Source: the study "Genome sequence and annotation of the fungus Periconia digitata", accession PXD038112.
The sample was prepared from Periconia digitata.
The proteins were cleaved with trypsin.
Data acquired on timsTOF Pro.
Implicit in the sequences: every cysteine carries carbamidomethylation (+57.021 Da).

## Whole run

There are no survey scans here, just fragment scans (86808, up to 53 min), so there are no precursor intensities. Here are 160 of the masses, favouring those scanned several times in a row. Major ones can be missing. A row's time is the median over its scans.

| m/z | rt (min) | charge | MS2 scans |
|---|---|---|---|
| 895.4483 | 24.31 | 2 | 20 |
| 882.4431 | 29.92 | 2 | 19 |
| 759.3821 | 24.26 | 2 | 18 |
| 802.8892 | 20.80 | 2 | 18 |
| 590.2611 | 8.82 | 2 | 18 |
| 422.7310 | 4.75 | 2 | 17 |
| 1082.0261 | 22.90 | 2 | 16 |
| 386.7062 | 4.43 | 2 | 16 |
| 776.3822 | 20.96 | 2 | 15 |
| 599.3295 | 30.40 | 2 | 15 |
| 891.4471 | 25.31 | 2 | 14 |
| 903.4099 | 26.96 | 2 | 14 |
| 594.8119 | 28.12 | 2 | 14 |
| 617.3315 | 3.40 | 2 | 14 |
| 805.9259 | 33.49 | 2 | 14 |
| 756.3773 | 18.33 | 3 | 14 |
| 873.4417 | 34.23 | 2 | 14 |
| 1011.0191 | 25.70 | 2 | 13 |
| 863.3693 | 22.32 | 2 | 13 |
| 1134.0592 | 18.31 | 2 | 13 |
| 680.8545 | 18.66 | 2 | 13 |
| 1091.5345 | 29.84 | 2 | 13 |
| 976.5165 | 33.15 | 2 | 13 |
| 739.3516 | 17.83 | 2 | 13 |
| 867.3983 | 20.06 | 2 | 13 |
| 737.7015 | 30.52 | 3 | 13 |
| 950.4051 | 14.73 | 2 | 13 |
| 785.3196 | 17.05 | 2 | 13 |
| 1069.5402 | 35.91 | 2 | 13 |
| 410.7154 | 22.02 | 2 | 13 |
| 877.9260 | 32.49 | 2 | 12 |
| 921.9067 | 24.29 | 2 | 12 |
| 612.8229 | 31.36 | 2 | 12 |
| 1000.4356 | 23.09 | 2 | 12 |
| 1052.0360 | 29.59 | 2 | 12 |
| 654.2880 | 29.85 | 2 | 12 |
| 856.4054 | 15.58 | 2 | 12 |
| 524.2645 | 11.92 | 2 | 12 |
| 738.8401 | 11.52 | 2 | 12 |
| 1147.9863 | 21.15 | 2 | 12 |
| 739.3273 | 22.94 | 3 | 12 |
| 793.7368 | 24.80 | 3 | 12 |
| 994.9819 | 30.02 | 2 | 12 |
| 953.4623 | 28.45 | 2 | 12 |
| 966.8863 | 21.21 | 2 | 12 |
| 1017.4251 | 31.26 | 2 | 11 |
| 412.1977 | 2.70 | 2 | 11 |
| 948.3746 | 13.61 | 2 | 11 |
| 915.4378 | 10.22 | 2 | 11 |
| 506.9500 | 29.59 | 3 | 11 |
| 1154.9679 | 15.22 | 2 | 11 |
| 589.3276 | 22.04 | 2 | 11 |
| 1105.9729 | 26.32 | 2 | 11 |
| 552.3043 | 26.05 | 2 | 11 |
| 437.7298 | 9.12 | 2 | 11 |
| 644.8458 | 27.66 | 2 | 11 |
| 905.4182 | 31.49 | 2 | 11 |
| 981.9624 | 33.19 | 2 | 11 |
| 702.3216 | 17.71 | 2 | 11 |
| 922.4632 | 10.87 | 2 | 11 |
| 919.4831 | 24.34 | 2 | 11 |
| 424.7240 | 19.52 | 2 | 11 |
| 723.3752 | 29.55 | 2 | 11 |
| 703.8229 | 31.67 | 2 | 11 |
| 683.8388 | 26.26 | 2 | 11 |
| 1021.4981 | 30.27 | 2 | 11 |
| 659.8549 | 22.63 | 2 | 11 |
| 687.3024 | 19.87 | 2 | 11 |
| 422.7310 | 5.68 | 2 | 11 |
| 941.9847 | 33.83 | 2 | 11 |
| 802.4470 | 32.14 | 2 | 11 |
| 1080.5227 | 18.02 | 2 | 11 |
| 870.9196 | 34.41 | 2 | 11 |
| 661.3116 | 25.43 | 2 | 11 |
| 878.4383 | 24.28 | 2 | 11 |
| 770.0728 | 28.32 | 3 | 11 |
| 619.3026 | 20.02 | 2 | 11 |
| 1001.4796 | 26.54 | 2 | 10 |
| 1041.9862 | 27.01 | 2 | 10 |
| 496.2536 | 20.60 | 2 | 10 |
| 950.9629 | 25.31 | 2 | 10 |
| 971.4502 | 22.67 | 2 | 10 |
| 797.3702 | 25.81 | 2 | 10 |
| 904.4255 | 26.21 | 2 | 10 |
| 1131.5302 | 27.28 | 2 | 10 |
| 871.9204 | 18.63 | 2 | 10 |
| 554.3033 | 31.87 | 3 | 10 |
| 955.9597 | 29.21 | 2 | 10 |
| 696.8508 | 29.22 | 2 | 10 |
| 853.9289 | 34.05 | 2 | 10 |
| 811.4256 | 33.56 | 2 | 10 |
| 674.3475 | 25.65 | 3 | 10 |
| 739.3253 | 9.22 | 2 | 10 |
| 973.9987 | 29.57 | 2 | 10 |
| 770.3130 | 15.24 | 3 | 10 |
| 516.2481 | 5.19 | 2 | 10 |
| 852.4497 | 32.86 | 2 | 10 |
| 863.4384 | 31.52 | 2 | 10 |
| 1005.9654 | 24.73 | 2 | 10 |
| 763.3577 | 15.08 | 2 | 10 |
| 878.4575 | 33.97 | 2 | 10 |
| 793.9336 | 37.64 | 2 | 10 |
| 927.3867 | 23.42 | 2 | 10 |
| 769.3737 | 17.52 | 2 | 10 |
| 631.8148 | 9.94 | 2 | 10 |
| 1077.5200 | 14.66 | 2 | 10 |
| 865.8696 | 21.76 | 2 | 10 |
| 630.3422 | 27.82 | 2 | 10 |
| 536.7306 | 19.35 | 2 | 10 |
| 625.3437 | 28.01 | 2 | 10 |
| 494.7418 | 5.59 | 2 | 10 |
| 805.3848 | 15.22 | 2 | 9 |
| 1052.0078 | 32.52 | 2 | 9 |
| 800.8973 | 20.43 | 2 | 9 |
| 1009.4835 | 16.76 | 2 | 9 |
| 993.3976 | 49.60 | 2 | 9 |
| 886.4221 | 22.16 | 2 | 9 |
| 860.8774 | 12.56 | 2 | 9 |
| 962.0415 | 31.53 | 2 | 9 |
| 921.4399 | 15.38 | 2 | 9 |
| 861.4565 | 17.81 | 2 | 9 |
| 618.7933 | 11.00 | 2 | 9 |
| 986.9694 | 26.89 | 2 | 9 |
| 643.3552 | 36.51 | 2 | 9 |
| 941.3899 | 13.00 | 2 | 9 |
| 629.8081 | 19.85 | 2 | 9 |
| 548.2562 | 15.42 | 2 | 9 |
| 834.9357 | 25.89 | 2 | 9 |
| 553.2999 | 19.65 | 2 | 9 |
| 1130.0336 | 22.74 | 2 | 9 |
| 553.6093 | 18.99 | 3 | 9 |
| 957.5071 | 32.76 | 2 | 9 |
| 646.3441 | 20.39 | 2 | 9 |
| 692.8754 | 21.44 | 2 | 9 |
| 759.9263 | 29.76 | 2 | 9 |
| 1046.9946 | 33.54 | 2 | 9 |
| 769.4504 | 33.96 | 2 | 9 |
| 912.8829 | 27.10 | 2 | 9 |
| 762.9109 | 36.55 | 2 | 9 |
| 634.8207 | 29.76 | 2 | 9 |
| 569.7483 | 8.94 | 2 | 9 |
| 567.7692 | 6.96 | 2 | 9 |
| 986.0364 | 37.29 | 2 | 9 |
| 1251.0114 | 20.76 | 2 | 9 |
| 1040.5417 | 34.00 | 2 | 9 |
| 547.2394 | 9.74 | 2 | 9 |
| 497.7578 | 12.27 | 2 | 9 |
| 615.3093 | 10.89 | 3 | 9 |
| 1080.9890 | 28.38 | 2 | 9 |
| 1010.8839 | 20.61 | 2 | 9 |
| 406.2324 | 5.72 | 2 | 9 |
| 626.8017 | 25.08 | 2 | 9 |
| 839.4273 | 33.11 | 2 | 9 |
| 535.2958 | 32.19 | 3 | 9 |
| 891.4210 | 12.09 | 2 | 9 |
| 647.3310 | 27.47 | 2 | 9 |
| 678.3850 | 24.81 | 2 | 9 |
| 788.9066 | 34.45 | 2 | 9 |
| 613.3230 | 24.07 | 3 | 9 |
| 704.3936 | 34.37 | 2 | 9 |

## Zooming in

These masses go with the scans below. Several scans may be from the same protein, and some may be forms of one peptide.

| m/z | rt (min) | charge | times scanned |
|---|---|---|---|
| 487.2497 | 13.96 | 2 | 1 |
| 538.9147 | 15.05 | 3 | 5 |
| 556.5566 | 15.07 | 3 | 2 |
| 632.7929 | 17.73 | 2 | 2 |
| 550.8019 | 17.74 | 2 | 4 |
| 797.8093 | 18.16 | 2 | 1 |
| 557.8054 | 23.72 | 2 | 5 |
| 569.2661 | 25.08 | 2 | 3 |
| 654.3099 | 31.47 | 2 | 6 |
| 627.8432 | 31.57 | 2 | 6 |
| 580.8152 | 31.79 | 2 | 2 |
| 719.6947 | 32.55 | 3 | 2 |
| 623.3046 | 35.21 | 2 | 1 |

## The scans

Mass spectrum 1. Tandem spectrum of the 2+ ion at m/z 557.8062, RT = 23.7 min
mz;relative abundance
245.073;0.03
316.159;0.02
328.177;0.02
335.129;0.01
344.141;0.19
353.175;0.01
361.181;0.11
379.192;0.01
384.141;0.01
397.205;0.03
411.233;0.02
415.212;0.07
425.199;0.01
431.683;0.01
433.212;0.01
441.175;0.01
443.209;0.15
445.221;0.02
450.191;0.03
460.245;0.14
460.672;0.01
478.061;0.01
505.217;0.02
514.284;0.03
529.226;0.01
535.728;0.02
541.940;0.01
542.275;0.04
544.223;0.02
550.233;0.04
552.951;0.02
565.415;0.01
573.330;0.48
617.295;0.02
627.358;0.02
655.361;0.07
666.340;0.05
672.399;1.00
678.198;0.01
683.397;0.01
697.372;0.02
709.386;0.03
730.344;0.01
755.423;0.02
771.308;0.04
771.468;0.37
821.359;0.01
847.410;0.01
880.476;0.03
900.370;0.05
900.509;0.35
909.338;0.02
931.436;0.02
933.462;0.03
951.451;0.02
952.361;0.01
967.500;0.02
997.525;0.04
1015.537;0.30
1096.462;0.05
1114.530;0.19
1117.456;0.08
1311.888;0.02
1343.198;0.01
Proposed peptides:
#1 VDEVVLVGER (prob. 0.99)
What each peak is:
* 361.18 = y3
* 460.25 = y4
* 573.33 = y5
* 672.40 = y6
* 771.47 = y7
* 900.51 = y8
* 1015.54 = y9
* 344.14 = b3
* 443.21 = b4
* 542.28 = b5
* 655.36 = b6
* 997.53 = y9-H2O
* 425.20 = b4-H2O
* 514.28 = a5
* 245.07 = int(DE)

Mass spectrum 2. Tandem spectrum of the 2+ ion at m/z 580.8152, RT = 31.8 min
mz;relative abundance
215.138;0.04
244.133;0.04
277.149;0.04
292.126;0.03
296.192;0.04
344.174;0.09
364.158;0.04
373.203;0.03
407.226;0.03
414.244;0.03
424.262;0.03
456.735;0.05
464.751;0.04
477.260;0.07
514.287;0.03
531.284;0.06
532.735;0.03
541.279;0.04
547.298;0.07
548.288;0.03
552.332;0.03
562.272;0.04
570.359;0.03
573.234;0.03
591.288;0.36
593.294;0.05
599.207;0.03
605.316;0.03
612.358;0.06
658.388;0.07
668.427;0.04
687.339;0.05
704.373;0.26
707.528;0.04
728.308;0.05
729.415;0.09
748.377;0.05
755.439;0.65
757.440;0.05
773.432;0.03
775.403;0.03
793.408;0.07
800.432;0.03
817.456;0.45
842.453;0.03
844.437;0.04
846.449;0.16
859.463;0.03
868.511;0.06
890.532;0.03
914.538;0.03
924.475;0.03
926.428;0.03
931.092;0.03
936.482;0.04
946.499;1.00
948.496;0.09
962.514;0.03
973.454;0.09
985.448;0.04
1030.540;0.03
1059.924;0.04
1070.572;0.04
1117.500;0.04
Proposed peptides:
#1 TLELLNIGCK (prob. 0.99)
What each peak is:
* 591.29 = y5
* 704.37 = y6
* 817.46 = y7
* 946.50 = y8
* 215.14 = b2
* 344.17 = y6-NH3++
* 800.43 = y7-NH3
* 464.75 = y8-H2O++
* 552.33 = b5-H2O

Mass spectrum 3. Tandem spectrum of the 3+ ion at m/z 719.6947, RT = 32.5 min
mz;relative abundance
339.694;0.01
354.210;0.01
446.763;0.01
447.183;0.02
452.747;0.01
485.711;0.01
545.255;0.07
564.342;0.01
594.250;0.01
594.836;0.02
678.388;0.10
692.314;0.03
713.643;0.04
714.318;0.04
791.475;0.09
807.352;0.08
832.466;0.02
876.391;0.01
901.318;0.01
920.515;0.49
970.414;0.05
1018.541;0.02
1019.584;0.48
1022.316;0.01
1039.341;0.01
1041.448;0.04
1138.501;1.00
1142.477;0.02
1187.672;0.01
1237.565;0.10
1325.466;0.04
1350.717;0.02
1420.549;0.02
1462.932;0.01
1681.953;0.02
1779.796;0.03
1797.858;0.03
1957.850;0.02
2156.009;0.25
Proposed peptides:
#1 KGPAPLNLEVPAYDFPEDGK (prob. 0.99)
What each peak is:
* 545.26 = y5
* 692.31 = y6
* 807.35 = y7
* 970.41 = y8
* 485.71 = y8++
* 1041.45 = y9
* 1138.50 = y10
* 1237.57 = y11
* 354.21 = b4
* 564.34 = b6
* 678.39 = b7
* 339.69 = b7++
* 791.48 = b8
* 920.52 = b9
* 1019.58 = b10
* 1187.67 = b12
* 1350.72 = b13
* 447.18 = int(PAYD)
* 594.25 = int(PAYDF)

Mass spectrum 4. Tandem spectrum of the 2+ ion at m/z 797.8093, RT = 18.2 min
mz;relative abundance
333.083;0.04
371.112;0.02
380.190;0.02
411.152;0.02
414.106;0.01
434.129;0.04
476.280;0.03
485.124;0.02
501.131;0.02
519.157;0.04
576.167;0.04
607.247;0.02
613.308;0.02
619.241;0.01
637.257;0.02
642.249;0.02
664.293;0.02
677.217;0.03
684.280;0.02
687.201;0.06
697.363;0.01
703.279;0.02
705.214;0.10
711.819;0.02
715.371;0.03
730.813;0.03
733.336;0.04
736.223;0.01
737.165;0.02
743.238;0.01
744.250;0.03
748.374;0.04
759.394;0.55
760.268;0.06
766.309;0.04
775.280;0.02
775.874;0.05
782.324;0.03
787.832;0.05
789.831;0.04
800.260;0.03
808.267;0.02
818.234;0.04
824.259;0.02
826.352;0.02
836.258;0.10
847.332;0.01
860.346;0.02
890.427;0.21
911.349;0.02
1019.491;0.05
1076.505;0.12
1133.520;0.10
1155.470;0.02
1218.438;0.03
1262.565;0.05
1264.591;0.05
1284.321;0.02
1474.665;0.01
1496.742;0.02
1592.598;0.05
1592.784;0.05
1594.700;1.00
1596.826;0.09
Proposed peptides:
#1 DGCEGGEMPADVTTR (prob. 0.90)
What each peak is:
* 476.28 = y4
* 759.39 = y7
* 890.43 = y8
* 1019.49 = y9
* 1076.51 = y10
* 1133.52 = y11
* 1262.57 = y12
* 333.08 = b3
* 519.16 = b5
* 576.17 = b6
* 705.21 = b7
* 836.26 = b8
* 1218.44 = b12
* 703.28 = y13-NH3++
* 501.13 = b5-H2O
* 687.20 = b7-H2O
* 818.23 = b8-H2O
* 677.22 = a7

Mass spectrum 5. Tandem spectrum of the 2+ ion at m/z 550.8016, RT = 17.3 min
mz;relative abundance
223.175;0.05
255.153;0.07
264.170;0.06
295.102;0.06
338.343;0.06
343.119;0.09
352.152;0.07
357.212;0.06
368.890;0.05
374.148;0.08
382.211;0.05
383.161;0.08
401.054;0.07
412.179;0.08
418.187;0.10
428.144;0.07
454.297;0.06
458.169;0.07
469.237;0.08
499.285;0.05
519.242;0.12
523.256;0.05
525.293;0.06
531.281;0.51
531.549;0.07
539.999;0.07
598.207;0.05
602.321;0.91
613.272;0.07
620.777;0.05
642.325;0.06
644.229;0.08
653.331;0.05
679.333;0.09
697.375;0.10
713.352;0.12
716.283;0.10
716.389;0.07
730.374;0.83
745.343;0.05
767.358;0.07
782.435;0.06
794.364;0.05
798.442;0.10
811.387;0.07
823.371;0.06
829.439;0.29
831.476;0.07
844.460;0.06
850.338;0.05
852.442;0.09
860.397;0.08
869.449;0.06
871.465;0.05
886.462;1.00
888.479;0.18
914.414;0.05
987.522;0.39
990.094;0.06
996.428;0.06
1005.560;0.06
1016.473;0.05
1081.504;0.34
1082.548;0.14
Proposed peptides:
#1 LTGVQAGDLAR (prob. 0.99)
What each peak is:
* 531.28 = y5
* 602.32 = y6
* 730.37 = y7
* 829.44 = y8
* 886.46 = y9
* 987.52 = y10
* 499.29 = b5
* 713.35 = y7-NH3
* 869.45 = y9-NH3

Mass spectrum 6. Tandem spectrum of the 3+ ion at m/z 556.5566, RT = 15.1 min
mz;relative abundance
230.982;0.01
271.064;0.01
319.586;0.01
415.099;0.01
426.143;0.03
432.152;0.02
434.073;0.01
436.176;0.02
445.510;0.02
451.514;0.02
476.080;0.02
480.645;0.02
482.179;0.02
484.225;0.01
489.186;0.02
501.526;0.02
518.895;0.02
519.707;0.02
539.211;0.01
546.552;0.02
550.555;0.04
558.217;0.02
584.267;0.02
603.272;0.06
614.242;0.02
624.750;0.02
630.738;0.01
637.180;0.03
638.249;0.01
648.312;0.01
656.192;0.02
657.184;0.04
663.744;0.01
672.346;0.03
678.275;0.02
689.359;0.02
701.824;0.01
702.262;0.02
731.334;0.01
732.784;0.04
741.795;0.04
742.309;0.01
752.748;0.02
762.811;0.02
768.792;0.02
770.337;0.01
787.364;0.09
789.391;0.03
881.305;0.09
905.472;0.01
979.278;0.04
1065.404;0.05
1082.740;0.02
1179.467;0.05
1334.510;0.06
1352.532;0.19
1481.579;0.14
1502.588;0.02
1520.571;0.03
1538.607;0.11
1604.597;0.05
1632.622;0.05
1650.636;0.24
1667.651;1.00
Proposed peptides: unidentified

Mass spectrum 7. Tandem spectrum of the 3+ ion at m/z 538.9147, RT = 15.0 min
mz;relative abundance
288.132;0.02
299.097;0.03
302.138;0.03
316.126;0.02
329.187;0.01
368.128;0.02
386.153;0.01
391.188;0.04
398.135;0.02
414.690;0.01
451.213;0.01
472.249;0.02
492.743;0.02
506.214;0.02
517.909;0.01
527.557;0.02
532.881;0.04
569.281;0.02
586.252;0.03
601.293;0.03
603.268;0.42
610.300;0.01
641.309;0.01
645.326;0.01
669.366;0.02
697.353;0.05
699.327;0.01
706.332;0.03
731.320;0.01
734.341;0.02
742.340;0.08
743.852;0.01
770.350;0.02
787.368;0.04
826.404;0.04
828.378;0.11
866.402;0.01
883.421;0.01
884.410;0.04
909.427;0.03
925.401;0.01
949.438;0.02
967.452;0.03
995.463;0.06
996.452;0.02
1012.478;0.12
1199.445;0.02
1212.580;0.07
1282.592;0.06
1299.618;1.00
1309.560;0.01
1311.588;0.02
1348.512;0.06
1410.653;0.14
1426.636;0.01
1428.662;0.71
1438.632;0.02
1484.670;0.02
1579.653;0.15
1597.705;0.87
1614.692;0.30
Proposed peptides:
#1 WESLRDPQPDSER (prob. 0.99)
What each peak is:
* 391.19 = y3
* 506.21 = y4
* 603.27 = y5
* 302.14 = y5++
* 731.32 = y6
* 828.38 = y7
* 414.69 = y7++
* 1212.58 = y10
* 1299.62 = y11
* 1428.66 = y12
* 316.13 = b2
* 787.37 = b6
* 884.41 = b7
* 1012.48 = b8
* 1311.59 = b11
* 925.40 = y8-H2O
* 1282.59 = y11-NH3
* 641.31 = y11-H2O++
* 1410.65 = y12-H2O
* 770.35 = b6-NH3
* 866.40 = b7-H2O
* 995.46 = b8-NH3
* 288.13 = a2
* 472.25 = int(SLRD)

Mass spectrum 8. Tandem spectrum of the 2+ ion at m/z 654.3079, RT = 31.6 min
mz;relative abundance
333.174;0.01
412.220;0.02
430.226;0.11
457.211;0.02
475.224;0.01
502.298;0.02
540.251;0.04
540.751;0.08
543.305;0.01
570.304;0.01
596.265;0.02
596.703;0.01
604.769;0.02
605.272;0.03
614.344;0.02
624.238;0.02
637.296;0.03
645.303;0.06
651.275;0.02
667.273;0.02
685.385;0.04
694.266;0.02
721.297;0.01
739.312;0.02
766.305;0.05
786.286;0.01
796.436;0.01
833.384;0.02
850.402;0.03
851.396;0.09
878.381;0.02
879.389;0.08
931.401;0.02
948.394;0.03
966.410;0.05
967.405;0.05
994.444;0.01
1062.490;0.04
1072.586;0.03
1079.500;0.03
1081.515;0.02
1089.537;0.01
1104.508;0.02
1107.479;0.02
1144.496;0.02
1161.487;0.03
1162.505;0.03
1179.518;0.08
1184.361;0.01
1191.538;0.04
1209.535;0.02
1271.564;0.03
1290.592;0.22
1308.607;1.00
Proposed peptides:
#1 VEIDLAAIPEGK with an iron(III) ion in place of three protons (+52.911 Da) (unlocalised) (prob. 0.90)
What each peak is:
* 333.17 = y3
* 430.23 = y4
* 543.31 = y5
* 614.34 = y6
* 685.39 = y7
* 966.41 = y9
* 1079.50 = y10
* 540.25 = y10++
* 604.77 = y11++
* 694.27 = b6
* 878.38 = b8
* 1161.49 = b11
* 412.22 = y4-H2O
* 948.39 = y9-H2O
* 596.27 = y11-NH3++
* 645.30 = precursor-H2O++
* 967.41 = y9 13C

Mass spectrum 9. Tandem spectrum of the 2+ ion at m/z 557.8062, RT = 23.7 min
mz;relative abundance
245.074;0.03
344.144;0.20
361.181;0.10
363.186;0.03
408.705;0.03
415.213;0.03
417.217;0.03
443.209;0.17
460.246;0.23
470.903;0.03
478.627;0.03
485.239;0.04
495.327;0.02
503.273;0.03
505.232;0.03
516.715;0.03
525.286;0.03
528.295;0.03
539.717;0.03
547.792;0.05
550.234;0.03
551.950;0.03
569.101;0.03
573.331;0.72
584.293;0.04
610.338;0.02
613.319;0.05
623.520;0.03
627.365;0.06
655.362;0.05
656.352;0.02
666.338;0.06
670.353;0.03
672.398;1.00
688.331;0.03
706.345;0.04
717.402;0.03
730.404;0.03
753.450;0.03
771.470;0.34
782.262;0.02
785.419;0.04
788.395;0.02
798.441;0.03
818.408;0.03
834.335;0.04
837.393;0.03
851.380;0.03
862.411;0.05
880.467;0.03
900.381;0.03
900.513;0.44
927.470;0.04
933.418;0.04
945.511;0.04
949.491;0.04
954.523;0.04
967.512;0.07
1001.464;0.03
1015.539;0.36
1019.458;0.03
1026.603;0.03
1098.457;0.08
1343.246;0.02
Same precursor as scan 1 and at about the same time. The peaks in common include scan 1's b6, y3, y4, y5, y6, y7, y8 and y9.
Proposed peptides:
#1 VDEVVLVGER (prob. 0.99)
What each peak is:
* 361.18 = y3
* 460.25 = y4
* 573.33 = y5
* 672.40 = y6
* 771.47 = y7
* 900.51 = y8
* 1015.54 = y9
* 344.14 = b3
* 443.21 = b4
* 655.36 = b6
* 753.45 = y7-H2O
* 415.21 = a4
* 627.37 = a6
* 245.07 = int(DE)

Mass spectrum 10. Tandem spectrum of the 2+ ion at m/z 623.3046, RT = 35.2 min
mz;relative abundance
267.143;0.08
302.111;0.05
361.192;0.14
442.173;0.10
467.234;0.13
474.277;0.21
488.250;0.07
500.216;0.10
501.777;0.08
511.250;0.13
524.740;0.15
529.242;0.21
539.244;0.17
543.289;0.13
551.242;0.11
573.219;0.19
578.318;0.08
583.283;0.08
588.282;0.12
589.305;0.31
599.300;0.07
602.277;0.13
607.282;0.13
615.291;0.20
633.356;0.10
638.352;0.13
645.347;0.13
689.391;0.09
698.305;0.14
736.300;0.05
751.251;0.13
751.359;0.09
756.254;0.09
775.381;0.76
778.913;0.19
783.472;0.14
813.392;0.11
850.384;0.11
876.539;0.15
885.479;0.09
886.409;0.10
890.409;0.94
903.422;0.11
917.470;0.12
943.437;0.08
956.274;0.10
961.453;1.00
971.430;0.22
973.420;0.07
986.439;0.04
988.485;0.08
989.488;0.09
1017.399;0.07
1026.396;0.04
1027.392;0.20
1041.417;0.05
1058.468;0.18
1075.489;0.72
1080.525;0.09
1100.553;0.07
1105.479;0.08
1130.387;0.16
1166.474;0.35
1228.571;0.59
Proposed peptides:
#1 GLNADWDIWR (prob. 0.99)
What each peak is:
* 361.19 = y2
* 474.28 = y3
* 589.31 = y4
* 775.38 = y5
* 890.41 = y6
* 961.45 = y7
* 1075.49 = y8
* 943.44 = y7-H2O
* 1058.47 = y8-NH3
* 529.24 = y8-H2O++
* 267.14 = b3-H2O
* 302.11 = int(DW)

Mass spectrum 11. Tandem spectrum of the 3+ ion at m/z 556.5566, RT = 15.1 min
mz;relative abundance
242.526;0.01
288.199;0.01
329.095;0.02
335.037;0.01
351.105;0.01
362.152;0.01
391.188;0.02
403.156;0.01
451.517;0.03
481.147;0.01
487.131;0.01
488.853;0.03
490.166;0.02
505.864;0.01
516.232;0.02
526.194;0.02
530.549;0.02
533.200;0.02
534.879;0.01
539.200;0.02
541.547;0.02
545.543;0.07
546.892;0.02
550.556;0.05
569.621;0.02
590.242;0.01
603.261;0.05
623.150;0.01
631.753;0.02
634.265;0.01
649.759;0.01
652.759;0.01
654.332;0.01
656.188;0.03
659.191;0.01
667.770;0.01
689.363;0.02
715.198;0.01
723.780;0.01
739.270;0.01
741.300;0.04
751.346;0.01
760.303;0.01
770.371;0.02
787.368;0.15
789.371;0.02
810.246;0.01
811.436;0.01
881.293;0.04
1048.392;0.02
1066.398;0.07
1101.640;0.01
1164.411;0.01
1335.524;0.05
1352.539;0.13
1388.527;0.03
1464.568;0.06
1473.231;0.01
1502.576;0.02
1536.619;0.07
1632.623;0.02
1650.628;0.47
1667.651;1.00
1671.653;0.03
Compared with scan 7, the neutral mass is about 52.93 Da heavier. The peaks in common include scan 7's b6 and y3. Shifted by that mass: that scan's y5 to 656.19, y7 to 881.29, y11 to 1352.54.
Proposed peptides:
#1 WESLRDPQPDSER with an iron(III) ion in place of three protons (+52.911 Da); the site is not settled (prob. 0.90)
What each peak is:
* 391.19 = y3
* 656.19 = y5
* 881.29 = y7
* 1352.54 = y11
* 451.52 = y11+++
* 741.30 = y12++
* 403.16 = b3
* 787.37 = b6
* 1335.52 = y11-NH3
* 667.77 = y11-H2O++
* 1464.57 = y12-NH3
* 654.33 = b5-H2O
* 550.56 = precursor-H2O+++
* 1667.65 = precursor

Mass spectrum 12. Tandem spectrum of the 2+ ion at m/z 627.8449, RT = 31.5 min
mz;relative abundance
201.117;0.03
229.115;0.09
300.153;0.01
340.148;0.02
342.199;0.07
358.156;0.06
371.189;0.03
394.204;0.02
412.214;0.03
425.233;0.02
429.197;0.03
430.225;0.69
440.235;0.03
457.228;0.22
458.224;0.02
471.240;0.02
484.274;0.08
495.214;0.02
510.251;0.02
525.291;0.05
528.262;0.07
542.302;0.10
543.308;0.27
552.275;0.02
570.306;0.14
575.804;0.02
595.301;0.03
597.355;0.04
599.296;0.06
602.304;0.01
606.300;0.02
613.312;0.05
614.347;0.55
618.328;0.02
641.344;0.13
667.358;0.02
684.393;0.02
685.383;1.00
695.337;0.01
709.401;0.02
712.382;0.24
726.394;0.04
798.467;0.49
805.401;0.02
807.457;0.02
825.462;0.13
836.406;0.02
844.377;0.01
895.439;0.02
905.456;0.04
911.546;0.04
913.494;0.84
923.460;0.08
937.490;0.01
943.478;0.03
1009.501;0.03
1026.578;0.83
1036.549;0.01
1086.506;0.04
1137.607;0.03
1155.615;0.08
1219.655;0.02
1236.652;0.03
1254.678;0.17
Against scan 8, the neutral mass is about 52.93 Da lighter. Shared peaks include that scan's y4, y5, y6 and y7. Moved by the same mass: that scan's b6 to 641.34, b8 to 825.46, y9 to 913.49, y10 to 1026.58.
Proposed peptides:
#1 VEIDLAAIPEGK (prob. 0.99)
What each peak is:
* 430.23 = y4
* 543.31 = y5
* 614.35 = y6
* 685.38 = y7
* 798.47 = y8
* 913.49 = y9
* 1026.58 = y10
* 1155.62 = y11
* 229.12 = b2
* 342.20 = b3
* 457.23 = b4
* 570.31 = b5
* 641.34 = b6
* 712.38 = b7
* 825.46 = b8
* 412.21 = y4-H2O
* 525.29 = y5-H2O
* 1137.61 = y11-H2O
* 807.46 = b8-H2O
* 1254.68 = precursor
* 300.15 = int(DLA)
* 340.15 = int(EID-H2O)
* 358.16 = int(EID)
* 371.19 = int(DLAA)
* 471.24 = int(EIDL)

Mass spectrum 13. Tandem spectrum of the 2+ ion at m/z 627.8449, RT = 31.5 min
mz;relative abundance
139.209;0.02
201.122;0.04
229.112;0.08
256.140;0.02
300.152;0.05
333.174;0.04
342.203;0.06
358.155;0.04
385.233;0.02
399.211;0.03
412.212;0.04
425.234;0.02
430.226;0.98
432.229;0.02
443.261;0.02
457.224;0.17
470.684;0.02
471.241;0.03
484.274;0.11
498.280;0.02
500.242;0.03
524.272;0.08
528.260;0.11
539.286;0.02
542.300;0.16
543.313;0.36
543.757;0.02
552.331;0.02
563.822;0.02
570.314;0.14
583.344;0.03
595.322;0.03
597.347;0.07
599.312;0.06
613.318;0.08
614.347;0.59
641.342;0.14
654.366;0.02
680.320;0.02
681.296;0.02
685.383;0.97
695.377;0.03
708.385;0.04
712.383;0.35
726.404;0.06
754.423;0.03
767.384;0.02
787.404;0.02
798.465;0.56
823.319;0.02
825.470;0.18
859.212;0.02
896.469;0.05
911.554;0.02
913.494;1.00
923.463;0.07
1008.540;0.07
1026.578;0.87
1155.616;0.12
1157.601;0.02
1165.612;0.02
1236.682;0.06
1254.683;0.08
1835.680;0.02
Same precursor as scan 12 and at about the same time. The peaks in common include scan 12's y4, y5, y6, y7, y8, y9, y10 and y11.
Proposed peptides:
#1 VEIDLAAIPEGK (prob. 0.99)
What each peak is:
* 333.17 = y3
* 430.23 = y4
* 543.31 = y5
* 614.35 = y6
* 685.38 = y7
* 798.47 = y8
* 913.49 = y9
* 1026.58 = y10
* 1155.62 = y11
* 342.20 = b3
* 457.22 = b4
* 570.31 = b5
* 641.34 = b6
* 712.38 = b7
* 825.47 = b8
* 412.21 = y4-H2O
* 896.47 = y9-NH3
* 201.12 = a2
* 1254.68 = precursor
* 300.15 = int(DLA)
* 471.24 = int(EIDL)

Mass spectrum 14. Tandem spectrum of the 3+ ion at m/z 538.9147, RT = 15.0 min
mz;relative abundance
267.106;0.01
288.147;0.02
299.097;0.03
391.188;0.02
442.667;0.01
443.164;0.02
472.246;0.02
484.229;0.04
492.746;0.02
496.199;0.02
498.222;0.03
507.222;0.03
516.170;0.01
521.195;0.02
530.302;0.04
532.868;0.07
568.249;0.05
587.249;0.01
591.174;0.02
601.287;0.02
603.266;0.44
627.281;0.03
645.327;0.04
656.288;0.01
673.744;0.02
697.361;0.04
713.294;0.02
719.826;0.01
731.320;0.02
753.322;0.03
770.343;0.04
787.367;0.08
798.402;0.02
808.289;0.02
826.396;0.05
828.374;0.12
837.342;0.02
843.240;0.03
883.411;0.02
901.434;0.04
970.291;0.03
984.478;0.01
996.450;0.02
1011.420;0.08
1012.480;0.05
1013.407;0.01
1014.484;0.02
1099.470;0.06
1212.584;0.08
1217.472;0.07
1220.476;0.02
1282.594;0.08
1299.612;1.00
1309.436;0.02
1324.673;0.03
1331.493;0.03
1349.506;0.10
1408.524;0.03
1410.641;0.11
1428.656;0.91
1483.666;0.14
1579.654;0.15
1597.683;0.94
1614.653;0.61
Same precursor as scan 7 and at about the same time. The peaks in common include that scan's b8, y3, y5, y6, y7, y10, y11 and y12.
Proposed peptides:
#1 WESLRDPQPDSER (prob. 0.99)
What each peak is:
* 391.19 = y3
* 603.27 = y5
* 731.32 = y6
* 828.37 = y7
* 1212.58 = y10
* 1299.61 = y11
* 1428.66 = y12
* 787.37 = b6
* 1012.48 = b8
* 656.29 = b11++
* 1282.59 = y11-NH3
* 1410.64 = y12-H2O
* 770.34 = b6-NH3
* 984.48 = a8
* 472.25 = int(SLRD)

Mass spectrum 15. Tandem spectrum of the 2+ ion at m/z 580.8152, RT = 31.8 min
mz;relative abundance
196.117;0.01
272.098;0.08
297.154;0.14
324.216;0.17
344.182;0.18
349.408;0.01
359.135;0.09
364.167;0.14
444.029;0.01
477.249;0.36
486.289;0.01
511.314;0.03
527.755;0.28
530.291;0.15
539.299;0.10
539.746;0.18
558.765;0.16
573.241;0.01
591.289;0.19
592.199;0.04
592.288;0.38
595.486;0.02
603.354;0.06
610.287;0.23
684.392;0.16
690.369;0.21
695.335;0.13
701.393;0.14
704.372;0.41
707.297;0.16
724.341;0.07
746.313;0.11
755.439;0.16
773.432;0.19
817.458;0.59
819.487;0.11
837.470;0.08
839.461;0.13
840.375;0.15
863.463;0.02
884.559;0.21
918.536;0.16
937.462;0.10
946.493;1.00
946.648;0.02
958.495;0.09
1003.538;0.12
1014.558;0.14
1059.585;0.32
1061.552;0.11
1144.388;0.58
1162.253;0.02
Same precursor as scan 2 and at about the same time. Shared peaks include that scan's y5, y6, y7 and y8.
Proposed peptides:
#1 TLELLNIGCK (prob. 0.99)
What each peak is:
* 364.17 = y3
* 477.25 = y4
* 591.29 = y5
* 704.37 = y6
* 817.46 = y7
* 946.49 = y8
* 1059.59 = y9
* 530.29 = y9++
* 344.18 = b3
* 684.39 = b6
* 837.47 = b8-NH3

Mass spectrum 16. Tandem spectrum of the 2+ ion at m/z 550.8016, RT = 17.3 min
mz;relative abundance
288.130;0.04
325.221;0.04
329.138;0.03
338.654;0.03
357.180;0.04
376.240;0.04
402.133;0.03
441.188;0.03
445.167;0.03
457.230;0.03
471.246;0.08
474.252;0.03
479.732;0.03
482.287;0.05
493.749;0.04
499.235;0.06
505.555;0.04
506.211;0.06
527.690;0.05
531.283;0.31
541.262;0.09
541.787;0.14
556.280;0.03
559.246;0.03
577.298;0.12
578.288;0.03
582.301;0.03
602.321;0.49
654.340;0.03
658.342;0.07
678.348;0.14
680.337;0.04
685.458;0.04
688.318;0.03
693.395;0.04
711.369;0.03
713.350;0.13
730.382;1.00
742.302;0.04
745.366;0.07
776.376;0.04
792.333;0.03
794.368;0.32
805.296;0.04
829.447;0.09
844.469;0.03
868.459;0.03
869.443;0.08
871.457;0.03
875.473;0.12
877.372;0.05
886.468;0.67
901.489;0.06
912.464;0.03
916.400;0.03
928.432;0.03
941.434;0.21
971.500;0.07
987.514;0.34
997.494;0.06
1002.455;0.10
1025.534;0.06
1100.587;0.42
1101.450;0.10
Same precursor as scan 5 and at about the same time. Recurring here: that scan's y5, y6, y7, y8, y9 and y10.
Proposed peptides:
#1 LTGVQAGDLAR (prob. 0.99)
What each peak is:
* 531.28 = y5
* 602.32 = y6
* 730.38 = y7
* 829.45 = y8
* 886.47 = y9
* 987.51 = y10
* 713.35 = y7-NH3
* 357.18 = y7-NH3++
* 868.46 = y9-H2O
* 869.44 = y9-NH3

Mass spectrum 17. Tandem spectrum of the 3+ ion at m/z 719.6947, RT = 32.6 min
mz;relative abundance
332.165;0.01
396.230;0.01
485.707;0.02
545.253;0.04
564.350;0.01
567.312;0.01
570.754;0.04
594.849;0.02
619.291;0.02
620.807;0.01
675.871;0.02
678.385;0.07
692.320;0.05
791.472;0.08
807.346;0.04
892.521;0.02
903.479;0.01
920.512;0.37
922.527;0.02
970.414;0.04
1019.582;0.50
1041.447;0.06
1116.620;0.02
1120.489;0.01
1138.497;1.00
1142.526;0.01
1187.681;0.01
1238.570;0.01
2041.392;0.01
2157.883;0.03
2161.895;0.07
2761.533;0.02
Same precursor as scan 3 and at about the same time. The peaks in common include that scan's b12, y5, y6, y7, y8, y8++, y9 and y10.
Proposed peptides:
#1 KGPAPLNLEVPAYDFPEDGK (prob. 0.99)
What each peak is:
* 545.25 = y5
* 692.32 = y6
* 807.35 = y7
* 970.41 = y8
* 485.71 = y8++
* 1041.45 = y9
* 1138.50 = y10
* 619.29 = y11++
* 564.35 = b6
* 678.39 = b7
* 791.47 = b8
* 920.51 = b9
* 1019.58 = b10
* 1187.68 = b12
* 675.87 = b13++
* 1120.49 = y10-H2O
* 903.48 = b9-NH3
* 892.52 = a9
* 567.31 = int(PLNLE)

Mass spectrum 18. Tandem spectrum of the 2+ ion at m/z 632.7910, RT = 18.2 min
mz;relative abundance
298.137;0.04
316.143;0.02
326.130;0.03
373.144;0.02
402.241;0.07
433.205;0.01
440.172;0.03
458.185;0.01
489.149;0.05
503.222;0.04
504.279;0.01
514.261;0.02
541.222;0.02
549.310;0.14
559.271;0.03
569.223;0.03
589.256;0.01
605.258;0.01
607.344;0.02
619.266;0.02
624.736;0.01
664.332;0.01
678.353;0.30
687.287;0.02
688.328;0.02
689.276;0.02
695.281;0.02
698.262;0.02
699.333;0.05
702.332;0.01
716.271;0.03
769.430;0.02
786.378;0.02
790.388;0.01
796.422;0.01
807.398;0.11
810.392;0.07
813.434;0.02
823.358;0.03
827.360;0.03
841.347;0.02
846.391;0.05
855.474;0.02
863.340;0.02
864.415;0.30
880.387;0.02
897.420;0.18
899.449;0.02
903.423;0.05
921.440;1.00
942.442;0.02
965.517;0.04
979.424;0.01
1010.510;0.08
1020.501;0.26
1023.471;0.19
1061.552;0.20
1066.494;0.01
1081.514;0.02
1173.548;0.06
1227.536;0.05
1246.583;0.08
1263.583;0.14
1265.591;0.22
Proposed peptides:
#1 EDVGGEEFVQR (prob. 0.99)
What each peak is:
* 402.24 = y3
* 549.31 = y4
* 678.35 = y5
* 807.40 = y6
* 864.42 = y7
* 921.44 = y8
* 1020.50 = y9
* 458.19 = b5
* 716.27 = b7
* 863.34 = b8
* 846.39 = y7-H2O
* 903.42 = y8-H2O
* 559.27 = y10-H2O++
* 326.13 = b3-H2O
* 440.17 = b5-H2O
* 569.22 = b6-H2O
* 698.26 = b7-H2O
* 316.14 = a3

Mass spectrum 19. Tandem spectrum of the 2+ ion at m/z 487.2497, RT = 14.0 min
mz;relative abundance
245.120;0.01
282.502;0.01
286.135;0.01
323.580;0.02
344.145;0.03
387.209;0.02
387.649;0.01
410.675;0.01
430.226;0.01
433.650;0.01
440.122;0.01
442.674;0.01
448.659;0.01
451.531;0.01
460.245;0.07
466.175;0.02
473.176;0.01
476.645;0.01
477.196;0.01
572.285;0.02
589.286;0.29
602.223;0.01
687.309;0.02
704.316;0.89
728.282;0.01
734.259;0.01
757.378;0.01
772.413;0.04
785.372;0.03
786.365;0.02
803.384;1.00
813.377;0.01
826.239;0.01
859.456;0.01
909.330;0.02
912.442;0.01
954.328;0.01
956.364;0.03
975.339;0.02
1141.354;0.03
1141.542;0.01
Proposed peptides:
#1 AVVDEVEGR (prob. 0.99)
What each peak is:
* 460.25 = y4
* 589.29 = y5
* 704.32 = y6
* 803.38 = y7
* 344.15 = y6-NH3++
* 785.37 = y7-H2O
* 786.37 = y7-NH3

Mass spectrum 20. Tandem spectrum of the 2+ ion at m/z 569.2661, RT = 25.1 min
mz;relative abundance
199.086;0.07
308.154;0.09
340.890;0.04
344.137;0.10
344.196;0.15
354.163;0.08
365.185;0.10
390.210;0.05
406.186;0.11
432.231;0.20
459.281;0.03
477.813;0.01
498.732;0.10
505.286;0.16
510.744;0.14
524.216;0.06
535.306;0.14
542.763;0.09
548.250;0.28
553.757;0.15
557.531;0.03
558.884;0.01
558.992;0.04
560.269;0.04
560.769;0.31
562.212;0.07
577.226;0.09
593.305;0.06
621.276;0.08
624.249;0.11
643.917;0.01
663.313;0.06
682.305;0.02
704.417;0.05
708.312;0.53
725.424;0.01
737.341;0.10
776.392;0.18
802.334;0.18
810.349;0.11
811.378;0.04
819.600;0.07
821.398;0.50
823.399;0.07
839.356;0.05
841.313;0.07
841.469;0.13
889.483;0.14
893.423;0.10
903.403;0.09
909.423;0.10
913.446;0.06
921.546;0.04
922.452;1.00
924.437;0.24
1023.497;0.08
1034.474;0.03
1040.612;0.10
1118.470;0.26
Proposed peptides:
#1 NTTIDDLMSK (prob. 0.90)
What each peak is:
* 365.19 = y3
* 593.31 = y5
* 708.31 = y6
* 821.40 = y7
* 922.45 = y8
* 1023.50 = y9
* 560.27 = precursor-H2O++
* 560.77 = precursor-NH3++

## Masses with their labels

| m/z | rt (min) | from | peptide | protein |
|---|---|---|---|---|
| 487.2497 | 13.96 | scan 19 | AVVDEVEGR | NAD-dependent epimerase/dehydratase domain-containing protein (A0A9W4U8M2) |
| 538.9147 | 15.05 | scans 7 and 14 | WESLRDPQPDSER | Cytochrome b-c1 complex subunit Rieske, mitochondrial (A0A9W4U4J9) |
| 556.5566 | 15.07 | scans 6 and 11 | WESLRDPQPDSER with an iron(III) ion in place of three protons (+52.911 Da) (unlocalised) | Cytochrome b-c1 complex subunit Rieske, mitochondrial (A0A9W4U4J9) |
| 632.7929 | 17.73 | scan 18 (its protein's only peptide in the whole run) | EDVGGEEFVQR | Phosphatidylethanolamine-binding protein (A0A9W4U4T6) (rests on one peptide) |
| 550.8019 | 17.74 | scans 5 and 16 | LTGVQAGDLAR | NAD-dependent epimerase/dehydratase domain-containing protein (A0A9W4U8M2) |
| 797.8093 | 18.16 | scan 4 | DGCEGGEMPADVTTR | Phosphoglycerate mutase (A0A9W4XSZ3) |
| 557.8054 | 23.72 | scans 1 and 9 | VDEVVLVGER | NAD-dependent epimerase/dehydratase domain-containing protein (A0A9W4U8M2) |
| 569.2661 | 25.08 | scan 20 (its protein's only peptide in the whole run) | NTTIDDLMSK | NCS2 (rests on one peptide) |
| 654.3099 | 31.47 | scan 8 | VEIDLAAIPEGK and an iron(III) ion in place of three protons (+52.911 Da), position not fixed by the fragments | Cytochrome b-c1 complex subunit Rieske, mitochondrial (A0A9W4U4J9) |
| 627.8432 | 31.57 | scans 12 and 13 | VEIDLAAIPEGK | Cytochrome b-c1 complex subunit Rieske, mitochondrial (A0A9W4U4J9) |
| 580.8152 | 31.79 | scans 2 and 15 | TLELLNIGCK | Phosphoglycerate mutase (A0A9W4XSZ3) |
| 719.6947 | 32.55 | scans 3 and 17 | KGPAPLNLEVPAYDFPEDGK | Cytochrome b-c1 complex subunit Rieske, mitochondrial (A0A9W4U4J9) |
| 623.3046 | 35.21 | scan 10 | GLNADWDIWR | Phosphoglycerate mutase (A0A9W4XSZ3) |

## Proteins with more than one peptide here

- Scans 1, 5, 9, 16 and 19: 3 peptides of NAD-dependent epimerase/dehydratase domain-containing protein (PDIGIT_LOCUS4509, A0A9W4U8M2). These scans cover residues 254-263 and 274-293 of its 324 residues.
- Scans 2, 4, 10 and 15: 3 peptides of Phosphoglycerate mutase (PDIGIT_LOCUS12690, A0A9W4XSZ3). These scans cover residues 71-80 and 135-159 of its 251 residues.
- Scans 3, 7, 8, 11, 12, 13, 14 and 17: 3 peptides of Cytochrome b-c1 complex subunit Rieske, mitochondrial (PDIGIT_LOCUS1940, A0A9W4U4J9). These scans cover residues 115-126, 155-167 and 214-233 of its 237 residues.